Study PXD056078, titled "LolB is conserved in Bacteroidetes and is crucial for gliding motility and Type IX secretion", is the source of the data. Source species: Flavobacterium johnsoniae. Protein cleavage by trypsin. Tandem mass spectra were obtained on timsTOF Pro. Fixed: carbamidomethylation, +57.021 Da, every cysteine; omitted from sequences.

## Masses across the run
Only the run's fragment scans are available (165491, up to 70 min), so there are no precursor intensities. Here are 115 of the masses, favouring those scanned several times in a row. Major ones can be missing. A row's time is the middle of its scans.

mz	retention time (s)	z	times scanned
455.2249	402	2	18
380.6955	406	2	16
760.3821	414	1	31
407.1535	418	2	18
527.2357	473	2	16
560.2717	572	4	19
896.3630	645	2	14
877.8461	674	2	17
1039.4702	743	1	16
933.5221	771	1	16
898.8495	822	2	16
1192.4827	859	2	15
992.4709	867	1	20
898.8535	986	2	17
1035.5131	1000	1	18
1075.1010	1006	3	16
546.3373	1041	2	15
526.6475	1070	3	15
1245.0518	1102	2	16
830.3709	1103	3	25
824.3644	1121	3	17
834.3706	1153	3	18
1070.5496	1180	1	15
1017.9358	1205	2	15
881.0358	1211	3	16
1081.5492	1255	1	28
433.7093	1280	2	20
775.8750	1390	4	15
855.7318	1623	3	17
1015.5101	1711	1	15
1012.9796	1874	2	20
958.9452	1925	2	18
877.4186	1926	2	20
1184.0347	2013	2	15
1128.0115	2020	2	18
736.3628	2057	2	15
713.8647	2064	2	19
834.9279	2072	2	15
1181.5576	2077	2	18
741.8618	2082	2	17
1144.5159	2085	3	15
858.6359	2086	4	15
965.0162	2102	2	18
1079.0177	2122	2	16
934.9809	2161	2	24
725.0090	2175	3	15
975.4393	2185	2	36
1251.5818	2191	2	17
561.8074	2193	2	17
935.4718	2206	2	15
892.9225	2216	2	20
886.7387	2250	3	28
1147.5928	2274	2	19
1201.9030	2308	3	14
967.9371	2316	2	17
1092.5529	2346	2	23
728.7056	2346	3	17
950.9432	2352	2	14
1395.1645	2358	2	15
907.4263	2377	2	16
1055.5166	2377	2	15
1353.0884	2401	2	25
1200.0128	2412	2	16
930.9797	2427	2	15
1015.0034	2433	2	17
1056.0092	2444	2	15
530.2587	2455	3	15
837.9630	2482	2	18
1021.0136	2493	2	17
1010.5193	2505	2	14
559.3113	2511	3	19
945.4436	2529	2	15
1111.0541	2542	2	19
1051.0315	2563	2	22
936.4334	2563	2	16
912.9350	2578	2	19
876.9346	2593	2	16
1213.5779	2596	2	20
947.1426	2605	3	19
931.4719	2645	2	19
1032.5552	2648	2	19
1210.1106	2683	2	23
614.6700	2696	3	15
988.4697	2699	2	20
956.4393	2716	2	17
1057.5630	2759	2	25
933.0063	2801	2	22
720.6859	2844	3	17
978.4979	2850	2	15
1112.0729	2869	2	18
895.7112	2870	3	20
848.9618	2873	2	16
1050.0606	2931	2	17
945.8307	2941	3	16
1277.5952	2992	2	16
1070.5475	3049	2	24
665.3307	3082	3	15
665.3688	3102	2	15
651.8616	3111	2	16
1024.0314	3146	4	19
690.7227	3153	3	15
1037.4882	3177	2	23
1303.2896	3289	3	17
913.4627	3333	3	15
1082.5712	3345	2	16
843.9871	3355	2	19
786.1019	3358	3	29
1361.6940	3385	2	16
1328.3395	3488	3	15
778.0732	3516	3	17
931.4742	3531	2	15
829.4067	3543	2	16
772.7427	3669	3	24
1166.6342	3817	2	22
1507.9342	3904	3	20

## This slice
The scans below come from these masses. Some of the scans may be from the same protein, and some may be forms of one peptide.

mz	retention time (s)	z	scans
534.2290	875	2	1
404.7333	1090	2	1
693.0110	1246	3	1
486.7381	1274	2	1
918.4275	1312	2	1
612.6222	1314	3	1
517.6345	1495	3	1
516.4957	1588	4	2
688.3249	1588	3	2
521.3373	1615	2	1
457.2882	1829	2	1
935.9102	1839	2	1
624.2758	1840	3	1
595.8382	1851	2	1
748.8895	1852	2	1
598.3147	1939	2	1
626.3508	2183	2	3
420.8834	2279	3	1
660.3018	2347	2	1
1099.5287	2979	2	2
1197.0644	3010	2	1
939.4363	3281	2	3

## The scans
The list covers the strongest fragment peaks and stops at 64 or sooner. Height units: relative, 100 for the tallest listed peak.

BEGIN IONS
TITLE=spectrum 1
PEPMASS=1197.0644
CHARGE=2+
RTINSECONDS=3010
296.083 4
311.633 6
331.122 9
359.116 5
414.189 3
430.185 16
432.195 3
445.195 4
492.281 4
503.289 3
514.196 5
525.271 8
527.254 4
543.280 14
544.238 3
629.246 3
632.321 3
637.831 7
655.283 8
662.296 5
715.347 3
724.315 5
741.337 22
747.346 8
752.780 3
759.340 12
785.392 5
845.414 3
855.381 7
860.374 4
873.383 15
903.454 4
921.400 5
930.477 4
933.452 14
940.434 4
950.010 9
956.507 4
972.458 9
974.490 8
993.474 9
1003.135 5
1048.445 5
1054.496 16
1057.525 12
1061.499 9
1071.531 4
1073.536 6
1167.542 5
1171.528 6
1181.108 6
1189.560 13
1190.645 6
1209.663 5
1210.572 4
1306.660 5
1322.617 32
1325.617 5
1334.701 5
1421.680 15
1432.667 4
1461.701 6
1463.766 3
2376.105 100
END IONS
Matched peaks:
m/z 503.289: y5
m/z 632.321: y6
m/z 747.346: y7
m/z 1061.499: y9
m/z 1322.617: y11
m/z 1421.680: y12
m/z 331.122: b3
m/z 430.185: b4
m/z 543.280: b5
m/z 759.340: b7
m/z 873.383: b8
m/z 972.458: b9
m/z 1071.531: b10
m/z 1073.536: y19-18^2
m/z 525.271: b5-18
m/z 655.283: b6-17
m/z 741.337: b7-18
m/z 855.381: b8-18
m/z 1054.496: b10-17
m/z 1167.542: b11-18
m/z 544.238: internal-WDEL
Rank 1: DNTVIESNVVNFQWDELDGAK
Probability correct: 0.99
Close rivals: -

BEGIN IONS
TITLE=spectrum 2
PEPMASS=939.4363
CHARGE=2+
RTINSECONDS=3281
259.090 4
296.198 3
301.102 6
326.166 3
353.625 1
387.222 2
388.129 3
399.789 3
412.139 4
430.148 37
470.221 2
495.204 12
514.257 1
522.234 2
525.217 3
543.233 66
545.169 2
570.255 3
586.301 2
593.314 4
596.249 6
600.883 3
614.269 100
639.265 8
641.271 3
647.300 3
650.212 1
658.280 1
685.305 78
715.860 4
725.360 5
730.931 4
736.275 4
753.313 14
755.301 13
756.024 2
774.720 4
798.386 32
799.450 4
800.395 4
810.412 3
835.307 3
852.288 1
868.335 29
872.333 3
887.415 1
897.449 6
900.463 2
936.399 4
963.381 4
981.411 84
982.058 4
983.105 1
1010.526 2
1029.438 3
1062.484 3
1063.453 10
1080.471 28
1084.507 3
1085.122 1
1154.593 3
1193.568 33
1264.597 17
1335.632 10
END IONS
Matched peaks:
m/z 868.335: y7
m/z 981.411: y8
m/z 897.449: b7
m/z 1010.526: b8
m/z 326.166: b3-18
Rank 1: LTERFSYLQDYVDND
Probability correct: 0.60
Close rivals: -

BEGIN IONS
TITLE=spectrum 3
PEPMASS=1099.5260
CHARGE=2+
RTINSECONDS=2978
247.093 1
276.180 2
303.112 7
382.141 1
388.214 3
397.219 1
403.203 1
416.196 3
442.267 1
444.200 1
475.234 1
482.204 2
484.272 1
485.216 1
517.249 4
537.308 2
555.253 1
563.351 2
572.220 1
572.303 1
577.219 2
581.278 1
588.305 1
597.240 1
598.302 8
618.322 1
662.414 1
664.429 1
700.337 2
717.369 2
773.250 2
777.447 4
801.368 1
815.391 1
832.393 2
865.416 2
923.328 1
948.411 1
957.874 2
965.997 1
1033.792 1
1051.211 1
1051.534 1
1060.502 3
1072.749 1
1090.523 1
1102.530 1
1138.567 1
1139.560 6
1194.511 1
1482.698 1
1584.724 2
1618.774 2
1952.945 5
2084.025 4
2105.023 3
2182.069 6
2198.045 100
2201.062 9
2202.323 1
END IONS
Matched peaks:
m/z 563.351: y5
m/z 662.414: y6
m/z 777.447: y7
m/z 1051.534: y9
m/z 1138.567: y10
m/z 1952.945: y18
m/z 2084.025: y19
m/z 303.112: b3
m/z 416.196: b4
m/z 517.249: b5
m/z 717.369: b7
m/z 832.393: b8
m/z 1060.502: b10
m/z 598.302: b6-18
m/z 700.337: b7-17
m/z 1090.523: precursor-18^2
m/z 2198.045: precursor
m/z 403.203: internal-MGIT
Rank 1: NMGITVTDDISNCDVLFGVK
Probability correct: 0.99
Close rivals: -

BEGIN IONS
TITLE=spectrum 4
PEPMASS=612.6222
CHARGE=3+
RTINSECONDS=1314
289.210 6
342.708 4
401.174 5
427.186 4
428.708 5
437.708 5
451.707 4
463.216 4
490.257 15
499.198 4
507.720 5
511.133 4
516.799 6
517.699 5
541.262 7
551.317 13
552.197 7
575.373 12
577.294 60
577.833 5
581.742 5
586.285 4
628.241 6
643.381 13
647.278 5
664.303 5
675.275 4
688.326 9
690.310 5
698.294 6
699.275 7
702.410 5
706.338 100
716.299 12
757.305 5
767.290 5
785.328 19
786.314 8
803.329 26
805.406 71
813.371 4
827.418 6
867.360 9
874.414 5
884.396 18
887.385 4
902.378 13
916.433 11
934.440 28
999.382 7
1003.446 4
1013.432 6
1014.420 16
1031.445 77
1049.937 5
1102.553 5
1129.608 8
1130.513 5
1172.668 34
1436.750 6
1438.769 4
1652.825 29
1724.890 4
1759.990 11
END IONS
Matched peaks:
m/z 490.257: y4
m/z 577.294: y5
m/z 706.338: y6
m/z 805.406: y7
m/z 934.440: y8
m/z 716.299: b6
m/z 803.329: b7
m/z 451.707: b8^2
m/z 1031.445: b9
m/z 1130.513: b10
m/z 688.326: y6-18
m/z 916.433: y8-18
m/z 499.198: b4-17
m/z 628.241: b5-17
m/z 698.294: b6-18
m/z 699.275: b6-17
m/z 785.328: b7-18
m/z 786.314: b7-17
m/z 884.396: b8-18
m/z 1013.432: b9-18
m/z 1014.420: b9-17
m/z 1003.446: a9
Rank 1: QSYHEASVEVESSDIR
Probability correct: 0.90
Close rivals: -

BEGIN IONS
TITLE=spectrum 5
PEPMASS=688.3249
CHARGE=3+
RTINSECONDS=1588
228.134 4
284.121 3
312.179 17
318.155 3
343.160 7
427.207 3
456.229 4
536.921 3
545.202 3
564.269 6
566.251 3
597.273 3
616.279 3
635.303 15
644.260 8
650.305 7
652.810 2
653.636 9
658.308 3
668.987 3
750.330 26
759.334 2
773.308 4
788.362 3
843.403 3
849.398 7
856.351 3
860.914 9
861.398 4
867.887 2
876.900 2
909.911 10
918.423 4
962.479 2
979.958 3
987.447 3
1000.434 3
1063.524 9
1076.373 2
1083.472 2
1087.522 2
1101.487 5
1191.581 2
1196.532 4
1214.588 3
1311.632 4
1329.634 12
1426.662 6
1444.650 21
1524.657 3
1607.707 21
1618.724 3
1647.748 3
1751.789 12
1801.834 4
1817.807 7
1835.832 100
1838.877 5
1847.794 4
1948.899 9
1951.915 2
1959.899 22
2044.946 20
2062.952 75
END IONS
Matched peaks:
m/z 312.179: y2
m/z 427.207: y3
m/z 564.269: y4
m/z 635.303: y5
m/z 318.155: y5^2
m/z 750.330: y6
m/z 849.398: y7
m/z 962.479: y8
m/z 1063.524: y9
m/z 1329.634: y11
m/z 1444.650: y12
m/z 1607.707: y13
m/z 860.914: y14^2
m/z 1835.832: y15
m/z 918.423: y15^2
m/z 1948.899: y16
m/z 228.134: b2
m/z 343.160: b3
m/z 1000.434: b8
m/z 1101.487: b9
m/z 1214.588: b10
m/z 1751.789: b15
m/z 1311.632: y11-18
m/z 1426.662: y12-18
m/z 1817.807: y15-18
m/z 909.911: y15-17^2
m/z 1083.472: b9-18
m/z 1618.724: b14-18
m/z 867.887: b15-17^2
m/z 2062.952: precursor
m/z 545.202: internal-YDHE
Rank 1: NIDLYDHETIVDAHDHR
Probability correct: 0.99
Close rivals: -

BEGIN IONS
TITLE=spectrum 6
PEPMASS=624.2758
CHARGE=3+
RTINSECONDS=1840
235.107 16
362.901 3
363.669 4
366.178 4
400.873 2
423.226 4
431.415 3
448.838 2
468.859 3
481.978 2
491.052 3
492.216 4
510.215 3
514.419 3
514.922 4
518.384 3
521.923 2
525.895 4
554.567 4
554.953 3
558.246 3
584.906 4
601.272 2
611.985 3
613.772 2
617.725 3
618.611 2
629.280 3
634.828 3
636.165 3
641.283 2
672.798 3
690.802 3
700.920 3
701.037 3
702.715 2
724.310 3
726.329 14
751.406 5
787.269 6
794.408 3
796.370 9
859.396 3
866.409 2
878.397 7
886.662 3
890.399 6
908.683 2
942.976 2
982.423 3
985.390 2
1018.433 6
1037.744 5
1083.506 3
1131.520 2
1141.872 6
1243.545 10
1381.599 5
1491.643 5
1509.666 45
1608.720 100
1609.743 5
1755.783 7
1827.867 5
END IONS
Matched peaks:
m/z 423.226: y3
m/z 726.329: y6
m/z 363.669: y6^2
m/z 1018.433: y8
m/z 1243.545: y10
m/z 690.802: y11^2
m/z 1509.666: y12
m/z 1608.720: y13
m/z 1755.783: y14
m/z 878.397: y14^2
m/z 982.423: b8
m/z 613.772: y10-17^2
m/z 1491.643: y12-18
m/z 235.107: a2
m/z 366.178: internal-VEH
m/z 492.216: internal-EHPQ
Rank 1: DFVEHPQEYTSDFEK
Probability correct: 0.99
Close rivals: -

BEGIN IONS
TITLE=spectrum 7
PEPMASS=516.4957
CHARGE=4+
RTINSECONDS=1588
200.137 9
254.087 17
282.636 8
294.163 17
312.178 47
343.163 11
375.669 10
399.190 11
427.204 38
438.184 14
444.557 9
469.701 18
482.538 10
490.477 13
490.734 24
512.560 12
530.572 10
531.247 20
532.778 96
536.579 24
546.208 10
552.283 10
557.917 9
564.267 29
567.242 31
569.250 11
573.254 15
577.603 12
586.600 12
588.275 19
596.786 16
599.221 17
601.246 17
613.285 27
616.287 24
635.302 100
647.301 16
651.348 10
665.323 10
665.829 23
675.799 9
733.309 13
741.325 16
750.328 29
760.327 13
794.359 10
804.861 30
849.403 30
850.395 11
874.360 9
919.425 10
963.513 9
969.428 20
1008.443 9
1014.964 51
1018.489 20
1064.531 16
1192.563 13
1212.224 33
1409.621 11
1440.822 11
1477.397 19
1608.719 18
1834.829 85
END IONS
Same neutral mass as scan 5, in a different charge state and at about the same time. Shared peaks include that scan's b3, y2, y3, y4, y5, y6 and y7.
Matched peaks:
m/z 312.178: y2
m/z 427.204: y3
m/z 564.267: y4
m/z 282.636: y4^2
m/z 635.302: y5
m/z 750.328: y6
m/z 375.669: y6^2
m/z 849.403: y7
m/z 1192.563: y10
m/z 596.786: y10^2
m/z 665.323: y11^2
m/z 536.579: y13^3
m/z 343.163: b3
m/z 733.309: y6-17
m/z 588.275: y10-17^2
m/z 200.137: a2
Rank 1: NIDLYDHETIVDAHDHR
Probability correct: 0.99
Close rivals: -

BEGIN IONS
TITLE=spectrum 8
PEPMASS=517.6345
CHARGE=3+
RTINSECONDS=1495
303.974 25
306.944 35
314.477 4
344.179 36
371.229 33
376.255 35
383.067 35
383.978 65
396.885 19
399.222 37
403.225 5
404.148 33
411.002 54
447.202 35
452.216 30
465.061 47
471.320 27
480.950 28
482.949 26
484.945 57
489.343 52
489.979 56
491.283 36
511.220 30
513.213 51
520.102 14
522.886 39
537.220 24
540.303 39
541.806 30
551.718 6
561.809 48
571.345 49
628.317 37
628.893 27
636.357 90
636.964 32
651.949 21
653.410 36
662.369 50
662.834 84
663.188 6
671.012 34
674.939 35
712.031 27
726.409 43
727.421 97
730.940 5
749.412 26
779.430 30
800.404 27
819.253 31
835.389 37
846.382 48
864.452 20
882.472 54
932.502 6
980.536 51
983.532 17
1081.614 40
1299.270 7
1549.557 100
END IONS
Matched peaks:
m/z 376.255: y3
m/z 489.343: y4
m/z 980.536: y8
m/z 662.369: y11^2
m/z 726.409: y12^2
m/z 571.345: b5
m/z 471.320: y4-18
m/z 749.412: y6-17
m/z 864.452: y7-17
m/z 882.472: b8-17
Rank 1: VKEITVDNYLTKK
Probability correct: 0.90
Close rivals: -

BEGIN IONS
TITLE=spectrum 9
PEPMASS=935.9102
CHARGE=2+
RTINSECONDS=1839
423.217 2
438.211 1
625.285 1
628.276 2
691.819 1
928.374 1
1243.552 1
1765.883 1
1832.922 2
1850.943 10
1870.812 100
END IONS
Matched peaks:
m/z 423.217: y3
m/z 625.285: y5
m/z 1243.552: y10
m/z 628.276: b5
m/z 1870.812: precursor
Rank 1: DFVEHPQEYTSDFEK
Probability correct: 0.60
Close rivals: -

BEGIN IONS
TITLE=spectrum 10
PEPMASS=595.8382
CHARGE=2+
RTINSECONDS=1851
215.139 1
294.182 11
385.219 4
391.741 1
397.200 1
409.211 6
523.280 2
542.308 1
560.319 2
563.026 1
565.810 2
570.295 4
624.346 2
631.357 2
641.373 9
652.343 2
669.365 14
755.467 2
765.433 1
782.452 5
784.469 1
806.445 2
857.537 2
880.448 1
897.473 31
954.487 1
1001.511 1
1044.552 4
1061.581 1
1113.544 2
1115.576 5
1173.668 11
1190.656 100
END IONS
Matched peaks:
m/z 294.182: y2
m/z 409.211: y3
m/z 806.445: y7
m/z 385.219: b3
m/z 570.295: b5
m/z 669.365: b6
m/z 782.452: b7
m/z 897.473: b8
m/z 1044.552: b9
m/z 652.343: b6-17
m/z 765.433: b7-17
m/z 880.448: b8-17
m/z 542.308: a5
m/z 641.373: a6
m/z 1190.656: precursor
Rank 1: RLDGQVLDFK
Probability correct: 0.45
Close rivals: RIDGQVLDFK - 0.45

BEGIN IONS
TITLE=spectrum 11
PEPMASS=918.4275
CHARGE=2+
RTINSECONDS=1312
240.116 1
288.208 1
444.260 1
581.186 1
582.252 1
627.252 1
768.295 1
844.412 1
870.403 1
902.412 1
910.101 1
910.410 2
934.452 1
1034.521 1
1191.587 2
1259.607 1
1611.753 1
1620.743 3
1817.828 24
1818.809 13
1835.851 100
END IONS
Matched peaks:
m/z 288.208: y2
m/z 934.452: y8
m/z 1191.587: y11
m/z 1620.743: y14
m/z 902.412: b8
m/z 627.252: b5-18
m/z 1835.851: precursor
Rank 1: QSYHEASVEVESSDIR
Probability correct: 0.90
Close rivals: -

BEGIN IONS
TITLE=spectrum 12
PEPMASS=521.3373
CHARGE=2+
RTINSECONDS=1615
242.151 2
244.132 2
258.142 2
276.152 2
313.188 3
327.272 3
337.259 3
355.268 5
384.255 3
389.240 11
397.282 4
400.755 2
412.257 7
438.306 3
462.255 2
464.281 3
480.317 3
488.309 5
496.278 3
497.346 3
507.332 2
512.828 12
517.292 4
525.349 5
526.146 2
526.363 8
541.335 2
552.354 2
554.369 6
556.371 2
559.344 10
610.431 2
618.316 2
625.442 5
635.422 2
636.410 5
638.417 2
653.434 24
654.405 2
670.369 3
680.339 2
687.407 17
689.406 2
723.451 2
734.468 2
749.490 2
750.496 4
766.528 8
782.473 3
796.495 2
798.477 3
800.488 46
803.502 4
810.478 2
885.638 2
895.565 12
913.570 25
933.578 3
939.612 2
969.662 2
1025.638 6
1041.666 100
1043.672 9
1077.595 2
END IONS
Matched peaks:
m/z 276.152: y2
m/z 389.240: y3
m/z 488.309: y4
m/z 559.344: y5
m/z 687.407: y6
m/z 800.488: y7
m/z 400.755: y7^2
m/z 913.570: y8
m/z 355.268: b3
m/z 554.369: b5
m/z 653.434: b6
m/z 766.528: b7
m/z 895.565: b8
m/z 258.142: y2-18
m/z 541.335: y5-18
m/z 670.369: y6-17
m/z 782.473: y7-18
m/z 337.259: b3-18
m/z 635.422: b6-18
m/z 636.410: b6-17
m/z 749.490: b7-17
m/z 327.272: a3
m/z 625.442: a6
m/z 512.828: precursor-17^2
m/z 1041.666: precursor
m/z 242.151: internal-LQ
m/z 313.188: internal-LQA
m/z 412.257: internal-LQAV
Rank 1: KLLQAVLEK
Probability correct: 0.99
Close rivals: -

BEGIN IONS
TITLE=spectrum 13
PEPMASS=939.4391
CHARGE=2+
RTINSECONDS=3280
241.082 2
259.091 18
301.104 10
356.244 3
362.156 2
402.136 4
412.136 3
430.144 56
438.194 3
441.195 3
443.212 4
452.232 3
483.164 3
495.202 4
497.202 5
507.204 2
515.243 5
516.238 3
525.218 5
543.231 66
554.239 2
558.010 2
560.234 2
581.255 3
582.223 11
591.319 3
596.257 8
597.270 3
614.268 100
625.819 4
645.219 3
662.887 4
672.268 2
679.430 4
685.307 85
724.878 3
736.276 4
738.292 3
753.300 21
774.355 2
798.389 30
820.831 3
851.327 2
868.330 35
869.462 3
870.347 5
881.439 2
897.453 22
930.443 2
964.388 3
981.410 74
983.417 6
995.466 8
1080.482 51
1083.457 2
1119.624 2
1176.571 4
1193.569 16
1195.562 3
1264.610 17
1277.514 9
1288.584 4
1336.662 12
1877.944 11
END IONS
Matched peaks:
m/z 868.330: y7
m/z 981.410: y8
m/z 897.453: b7
m/z 964.388: y8-17
m/z 930.443: precursor-18^2
Rank 1: LTERFSYLQDYVDND
Probability correct: 0.60
Close rivals: -

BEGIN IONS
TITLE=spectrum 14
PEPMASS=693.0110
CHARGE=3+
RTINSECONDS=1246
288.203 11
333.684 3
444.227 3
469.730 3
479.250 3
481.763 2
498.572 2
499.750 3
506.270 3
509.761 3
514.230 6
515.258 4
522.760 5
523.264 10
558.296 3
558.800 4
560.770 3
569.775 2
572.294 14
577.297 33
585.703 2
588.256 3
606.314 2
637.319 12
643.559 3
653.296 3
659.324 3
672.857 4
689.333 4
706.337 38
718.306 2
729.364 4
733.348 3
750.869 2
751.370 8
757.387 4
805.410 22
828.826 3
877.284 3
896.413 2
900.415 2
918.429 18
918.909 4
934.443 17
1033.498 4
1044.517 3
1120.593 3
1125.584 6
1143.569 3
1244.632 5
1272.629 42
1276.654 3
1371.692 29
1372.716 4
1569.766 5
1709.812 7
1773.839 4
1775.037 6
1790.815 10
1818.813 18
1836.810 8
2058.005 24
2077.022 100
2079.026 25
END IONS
Against scan 4, this peptide measures about 241.17 Da heavier. The peaks in common include scan 4's y5, y6, y7 and y8. Moved by the same mass, divided by the ion's charge: that scan's b7 to 1044.517 (b9 here), b8^2 to 572.294 (b10^2 here), b9 to 1272.629 (b11 here), b10 to 1371.692 (b12 here).
Matched peaks:
m/z 288.203: y2
m/z 577.297: y5
m/z 706.337: y6
m/z 805.410: y7
m/z 934.443: y8
m/z 1033.498: y9
m/z 560.770: y10^2
m/z 918.429: y16^2
m/z 757.387: b6
m/z 479.250: b8^2
m/z 1044.517: b9
m/z 522.760: b9^2
m/z 1143.569: b10
m/z 572.294: b10^2
m/z 1272.629: b11
m/z 1371.692: b12
m/z 750.869: b13^2
m/z 1818.813: y16-17
m/z 1125.584: b10-18
m/z 1569.766: b14-18
m/z 1244.632: a11
m/z 2077.022: precursor
Rank 1: LKQSYHEASVEVESSDIR
Probability correct: 0.99
Close rivals: -

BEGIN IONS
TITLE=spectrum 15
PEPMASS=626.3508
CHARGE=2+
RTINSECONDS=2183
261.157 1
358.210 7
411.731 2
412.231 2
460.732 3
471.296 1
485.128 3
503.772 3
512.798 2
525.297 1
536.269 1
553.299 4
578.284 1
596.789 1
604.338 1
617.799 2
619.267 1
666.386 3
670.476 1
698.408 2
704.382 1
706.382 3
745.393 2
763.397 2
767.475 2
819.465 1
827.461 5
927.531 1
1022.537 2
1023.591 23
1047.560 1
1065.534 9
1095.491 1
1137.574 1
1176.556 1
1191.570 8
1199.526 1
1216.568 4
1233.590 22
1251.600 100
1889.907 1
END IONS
Matched peaks:
m/z 261.157: y2
m/z 358.210: y3
m/z 471.296: y4
m/z 827.461: y7
m/z 1023.591: y9
m/z 536.269: b5-18
m/z 763.397: b7-18
Rank 1: EVPVENLIPNK
Probability correct: 0.99
Close rivals: -

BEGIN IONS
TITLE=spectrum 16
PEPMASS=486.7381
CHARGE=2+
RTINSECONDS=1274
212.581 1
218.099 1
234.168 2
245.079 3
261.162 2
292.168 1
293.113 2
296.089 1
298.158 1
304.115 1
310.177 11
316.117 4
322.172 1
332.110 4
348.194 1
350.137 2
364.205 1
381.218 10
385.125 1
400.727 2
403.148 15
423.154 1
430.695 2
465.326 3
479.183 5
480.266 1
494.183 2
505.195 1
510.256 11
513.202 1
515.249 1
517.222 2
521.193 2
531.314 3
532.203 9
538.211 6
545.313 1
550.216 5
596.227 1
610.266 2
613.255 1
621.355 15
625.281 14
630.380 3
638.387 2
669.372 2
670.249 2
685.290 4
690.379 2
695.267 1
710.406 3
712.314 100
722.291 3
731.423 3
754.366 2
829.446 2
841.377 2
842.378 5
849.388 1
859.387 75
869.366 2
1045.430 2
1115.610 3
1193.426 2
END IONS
Matched peaks:
m/z 310.177: y2
m/z 381.218: y3
m/z 510.256: y4
m/z 625.281: y5
m/z 712.314: y6
m/z 859.387: y7
m/z 261.162: b2
m/z 348.194: b3
m/z 292.168: y2-18
m/z 841.377: y7-18
m/z 245.079: internal-DE
m/z 316.117: internal-DEA
m/z 332.110: internal-SDE
m/z 350.137: internal-FSD
m/z 403.148: internal-SDEA
Rank 1: IFSDEAYK
Probability correct: 0.99
Close rivals: -

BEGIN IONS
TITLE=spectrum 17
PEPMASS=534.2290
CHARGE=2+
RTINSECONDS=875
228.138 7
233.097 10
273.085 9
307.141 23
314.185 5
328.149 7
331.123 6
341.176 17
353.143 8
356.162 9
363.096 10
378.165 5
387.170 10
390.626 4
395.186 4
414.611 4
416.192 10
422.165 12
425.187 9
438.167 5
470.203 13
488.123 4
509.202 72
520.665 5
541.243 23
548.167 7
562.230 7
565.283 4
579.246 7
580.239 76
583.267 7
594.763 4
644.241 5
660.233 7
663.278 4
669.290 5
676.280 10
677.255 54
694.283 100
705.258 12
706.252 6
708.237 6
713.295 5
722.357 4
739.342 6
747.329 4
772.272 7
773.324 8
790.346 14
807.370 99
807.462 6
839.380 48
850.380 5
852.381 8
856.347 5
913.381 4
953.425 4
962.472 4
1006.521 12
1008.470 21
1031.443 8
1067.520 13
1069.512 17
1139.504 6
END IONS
Matched peaks:
m/z 307.141: y2
m/z 422.165: y3
m/z 509.202: y4
m/z 580.239: y5
m/z 694.283: y6
m/z 807.370: y7
m/z 562.230: y5-18
m/z 676.280: y6-18
m/z 677.255: y6-17
m/z 790.346: y7-17
m/z 395.186: y7-18^2
m/z 356.162: b3-18
m/z 470.203: b4-18
m/z 541.243: b5-18
m/z 233.097: a2
m/z 363.096: internal-SDC
Rank 1: EMLNASDCK
Probability correct: 0.99
Close rivals: -

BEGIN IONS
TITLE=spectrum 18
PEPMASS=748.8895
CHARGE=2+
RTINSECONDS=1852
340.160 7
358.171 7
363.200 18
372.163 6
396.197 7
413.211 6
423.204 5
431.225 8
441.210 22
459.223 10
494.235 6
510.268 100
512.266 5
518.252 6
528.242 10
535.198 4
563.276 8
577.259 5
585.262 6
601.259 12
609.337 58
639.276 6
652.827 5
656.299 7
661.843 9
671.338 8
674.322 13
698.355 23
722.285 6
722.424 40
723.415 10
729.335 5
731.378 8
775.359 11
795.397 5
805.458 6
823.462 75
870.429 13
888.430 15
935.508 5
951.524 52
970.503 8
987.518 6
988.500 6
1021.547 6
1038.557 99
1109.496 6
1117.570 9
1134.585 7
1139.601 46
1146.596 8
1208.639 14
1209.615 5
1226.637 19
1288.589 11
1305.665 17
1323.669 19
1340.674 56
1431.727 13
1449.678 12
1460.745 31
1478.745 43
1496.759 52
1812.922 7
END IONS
Matched peaks:
m/z 363.200: y3
m/z 510.268: y4
m/z 609.337: y5
m/z 722.424: y6
m/z 823.462: y7
m/z 951.524: y8
m/z 1038.557: y9
m/z 1139.601: y10
m/z 1226.637: y11
m/z 1340.674: y12
m/z 358.171: b4
m/z 459.223: b5
m/z 674.322: b7
m/z 775.359: b8
m/z 888.430: b9
m/z 987.518: b10
m/z 1134.585: b11
m/z 805.458: y7-18
m/z 1021.547: y9-17
m/z 1208.639: y11-18
m/z 1209.615: y11-17
m/z 1323.669: y12-17
m/z 661.843: y12-18^2
m/z 340.160: b4-18
m/z 441.210: b5-18
m/z 528.242: b6-18
m/z 656.299: b7-18
m/z 870.429: b9-18
m/z 970.503: b10-17
m/z 1117.570: b11-17
m/z 431.225: a5
Rank 1: GVNSTSQTLVFSTR
Probability correct: 0.99
Close rivals: -

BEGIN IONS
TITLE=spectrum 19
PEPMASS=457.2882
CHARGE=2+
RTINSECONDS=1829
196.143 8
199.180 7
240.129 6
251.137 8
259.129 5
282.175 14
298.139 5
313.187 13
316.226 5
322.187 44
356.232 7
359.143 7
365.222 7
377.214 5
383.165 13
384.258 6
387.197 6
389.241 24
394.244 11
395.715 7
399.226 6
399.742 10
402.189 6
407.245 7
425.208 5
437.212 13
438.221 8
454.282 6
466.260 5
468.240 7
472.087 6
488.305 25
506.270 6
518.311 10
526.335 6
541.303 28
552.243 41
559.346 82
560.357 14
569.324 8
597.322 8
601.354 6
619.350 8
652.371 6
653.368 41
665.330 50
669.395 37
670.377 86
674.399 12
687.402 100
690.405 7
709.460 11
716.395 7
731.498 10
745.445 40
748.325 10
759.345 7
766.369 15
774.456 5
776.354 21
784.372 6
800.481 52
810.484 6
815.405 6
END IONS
Compared with scan 12, this peptide measures about 128.10 Da lighter. Shared peaks include scan 12's y3, y4, y5, y6 and y7.
Matched peaks:
m/z 389.241: y3
m/z 488.305: y4
m/z 559.346: y5
m/z 687.402: y6
m/z 800.481: y7
m/z 259.129: y2-17
m/z 669.395: y6-18
m/z 670.377: y6-17
m/z 199.180: a2
m/z 313.187: internal-LQA
Rank 1: LLQAVLEK
Probability correct: 0.99
Close rivals: -

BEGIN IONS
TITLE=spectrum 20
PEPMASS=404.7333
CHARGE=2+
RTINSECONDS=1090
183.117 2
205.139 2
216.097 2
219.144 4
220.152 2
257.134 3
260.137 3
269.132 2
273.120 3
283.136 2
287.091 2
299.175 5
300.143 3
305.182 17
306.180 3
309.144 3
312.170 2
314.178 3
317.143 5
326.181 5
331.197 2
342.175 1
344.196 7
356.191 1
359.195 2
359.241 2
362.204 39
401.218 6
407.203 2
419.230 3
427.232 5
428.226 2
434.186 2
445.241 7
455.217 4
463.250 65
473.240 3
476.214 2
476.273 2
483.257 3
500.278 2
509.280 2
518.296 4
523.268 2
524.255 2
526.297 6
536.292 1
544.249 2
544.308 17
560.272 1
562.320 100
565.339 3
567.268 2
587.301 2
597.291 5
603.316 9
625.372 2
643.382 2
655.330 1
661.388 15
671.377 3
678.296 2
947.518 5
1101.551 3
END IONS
Matched peaks:
m/z 305.182: y3
m/z 362.204: y4
m/z 463.250: y5
m/z 562.320: y6
m/z 661.388: y7
m/z 331.197: y7^2
m/z 344.196: y4-18
m/z 445.241: y5-18
m/z 544.308: y6-18
m/z 643.382: y7-18
m/z 216.097: internal-GTG
m/z 317.143: internal-TGTG
m/z 359.195: internal-VTGT
Rank 1: FVVTGTGK
Probability correct: 0.99
Close rivals: -

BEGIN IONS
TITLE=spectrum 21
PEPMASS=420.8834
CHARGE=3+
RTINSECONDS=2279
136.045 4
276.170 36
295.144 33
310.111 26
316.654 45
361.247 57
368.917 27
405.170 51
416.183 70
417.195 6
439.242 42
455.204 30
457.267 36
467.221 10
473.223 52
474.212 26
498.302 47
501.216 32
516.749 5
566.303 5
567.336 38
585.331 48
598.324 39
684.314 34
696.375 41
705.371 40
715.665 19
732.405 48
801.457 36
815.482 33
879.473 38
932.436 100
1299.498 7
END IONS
Matched peaks:
m/z 361.247: y3
m/z 498.302: y4
m/z 585.331: y5
m/z 732.405: y6
m/z 879.473: y7
m/z 567.336: y5-18
Rank 1: AYFFFSHTIK
Probability correct: 0.99
Close rivals: -

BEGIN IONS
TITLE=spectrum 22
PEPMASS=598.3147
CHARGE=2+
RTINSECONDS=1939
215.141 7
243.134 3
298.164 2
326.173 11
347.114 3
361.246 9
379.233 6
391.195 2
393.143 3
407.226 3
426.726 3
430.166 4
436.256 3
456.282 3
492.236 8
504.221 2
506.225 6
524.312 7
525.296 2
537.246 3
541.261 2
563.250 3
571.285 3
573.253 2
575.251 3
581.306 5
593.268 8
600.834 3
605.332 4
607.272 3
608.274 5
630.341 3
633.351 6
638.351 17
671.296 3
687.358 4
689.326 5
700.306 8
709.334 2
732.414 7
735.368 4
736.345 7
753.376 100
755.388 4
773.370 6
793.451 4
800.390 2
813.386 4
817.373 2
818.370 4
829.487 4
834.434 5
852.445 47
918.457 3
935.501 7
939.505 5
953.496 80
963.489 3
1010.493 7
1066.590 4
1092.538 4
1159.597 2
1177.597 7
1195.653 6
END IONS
Matched peaks:
m/z 361.246: y3
m/z 524.312: y4
m/z 638.351: y5
m/z 753.376: y6
m/z 852.445: y7
m/z 426.726: y7^2
m/z 953.496: y8
m/z 1066.590: y9
m/z 243.134: b2
m/z 735.368: y6-18
m/z 736.345: y6-17
m/z 834.434: y7-18
m/z 326.173: b3-18
m/z 817.373: b7-18
m/z 215.141: a2
m/z 391.195: internal-NYL
m/z 393.143: internal-DNY
m/z 506.225: internal-DNYL
Rank 1: EITVDNYLTK
Probability correct: 0.99
Close rivals: -

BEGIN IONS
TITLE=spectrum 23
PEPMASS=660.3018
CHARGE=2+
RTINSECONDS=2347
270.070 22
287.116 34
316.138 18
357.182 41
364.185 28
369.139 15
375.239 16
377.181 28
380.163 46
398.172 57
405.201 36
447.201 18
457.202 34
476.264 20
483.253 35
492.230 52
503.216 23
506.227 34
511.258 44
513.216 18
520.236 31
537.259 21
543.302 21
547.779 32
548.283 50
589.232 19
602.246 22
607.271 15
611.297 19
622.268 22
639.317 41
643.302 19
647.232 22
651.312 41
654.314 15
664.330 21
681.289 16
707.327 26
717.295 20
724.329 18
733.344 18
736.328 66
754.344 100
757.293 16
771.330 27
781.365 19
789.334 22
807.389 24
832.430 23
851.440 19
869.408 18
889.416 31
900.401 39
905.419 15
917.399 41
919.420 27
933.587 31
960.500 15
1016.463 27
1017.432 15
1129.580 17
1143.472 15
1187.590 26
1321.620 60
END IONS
Matched peaks:
m/z 681.289: y6
m/z 398.172: b3
m/z 511.258: b4
m/z 639.317: b5
m/z 754.344: b6
m/z 917.399: b7
m/z 1016.463: b8
m/z 380.163: b3-18
m/z 736.328: b6-18
m/z 889.416: a7
m/z 377.181: internal-YVN
m/z 506.227: internal-QDYV
Rank 1: FSYLQDYVNNG
Probability correct: 0.99
Close rivals: -

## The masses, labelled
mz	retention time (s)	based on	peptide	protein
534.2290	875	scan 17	EMLNASDCK	Saccharopine dehydrogenase [NAD(+), L-lysine-forming] (A5FAH7)
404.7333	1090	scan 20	FVVTGTGK	Saccharopine dehydrogenase [NAD(+), L-lysine-forming] (A5FAH7)
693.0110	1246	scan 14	LKQSYHEASVEVESSDIR	Saccharopine dehydrogenase [NAD(+), L-lysine-forming] (A5FAH7)
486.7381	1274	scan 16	IFSDEAYK	Saccharopine dehydrogenase [NAD(+), L-lysine-forming] (A5FAH7)
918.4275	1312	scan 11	QSYHEASVEVESSDIR	Saccharopine dehydrogenase [NAD(+), L-lysine-forming] (A5FAH7)
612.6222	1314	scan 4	QSYHEASVEVESSDIR	Saccharopine dehydrogenase [NAD(+), L-lysine-forming] (A5FAH7)
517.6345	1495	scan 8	VKEITVDNYLTKK	Saccharopine dehydrogenase [NAD(+), L-lysine-forming] (A5FAH7)
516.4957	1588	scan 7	NIDLYDHETIVDAHDHR	Saccharopine dehydrogenase [NAD(+), L-lysine-forming] (A5FAH7)
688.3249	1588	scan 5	NIDLYDHETIVDAHDHR	Saccharopine dehydrogenase [NAD(+), L-lysine-forming] (A5FAH7)
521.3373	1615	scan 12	KLLQAVLEK	Saccharopine dehydrogenase [NAD(+), L-lysine-forming] (A5FAH7)
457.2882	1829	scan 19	LLQAVLEK	Saccharopine dehydrogenase [NAD(+), L-lysine-forming] (A5FAH7)
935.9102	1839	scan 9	DFVEHPQEYTSDFEK (uncertain)	Saccharopine dehydrogenase [NAD(+), L-lysine-forming] (A5FAH7), if the peptide is right
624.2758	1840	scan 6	DFVEHPQEYTSDFEK	Saccharopine dehydrogenase [NAD(+), L-lysine-forming] (A5FAH7)
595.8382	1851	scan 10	RLDGQVLDFK (I or L uncertain)	Saccharopine dehydrogenase [NAD(+), L-lysine-forming] (A5FAH7)
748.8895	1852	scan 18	GVNSTSQTLVFSTR	Fibronectin, type III domain protein (A5FMB7)
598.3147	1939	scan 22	EITVDNYLTK	Saccharopine dehydrogenase [NAD(+), L-lysine-forming] (A5FAH7)
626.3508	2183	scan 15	EVPVENLIPNK	Saccharopine dehydrogenase [NAD(+), L-lysine-forming] (A5FAH7)
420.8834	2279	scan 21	AYFFFSHTIK	Saccharopine dehydrogenase [NAD(+), L-lysine-forming] (A5FAH7)
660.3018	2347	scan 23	FSYLQDYVNNG	Saccharopine dehydrogenase [NAD(+), L-lysine-forming] (A5FAH7)
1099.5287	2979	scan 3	NMGITVTDDISNCDVLFGVK	Saccharopine dehydrogenase [NAD(+), L-lysine-forming] (A5FAH7)
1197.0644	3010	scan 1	DNTVIESNVVNFQWDELDGAK	Fibronectin, type III domain protein (A5FMB7)
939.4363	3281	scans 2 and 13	LTERFSYLQDYVDND (uncertain)	a variant or close relative of Saccharopine dehydrogenase [NAD(+), L-lysine-forming] (A5FAH7), if the peptide is right

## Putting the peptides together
- Scans 1 and 18: 2 peptides of Fibronectin, type III domain protein (Fjoh_0621, A5FMB7). These scans cover residues 39-59 and 198-211 of its 318 residues.
- Scans 3, 4, 5, 6, 7, 8, 10, 11, 12, 14, 15, 16, 17, 19, 20, 21, 22 and 23: 16 peptides of Saccharopine dehydrogenase [NAD(+), L-lysine-forming] (Fjoh_4787, A5FAH7). These scans cover residues 27-93, 100-125, 180-187, 201-213, 230-254, 279-287 and 390-400 of its 400 residues. Scans 2, 9 and 13 may belong here too.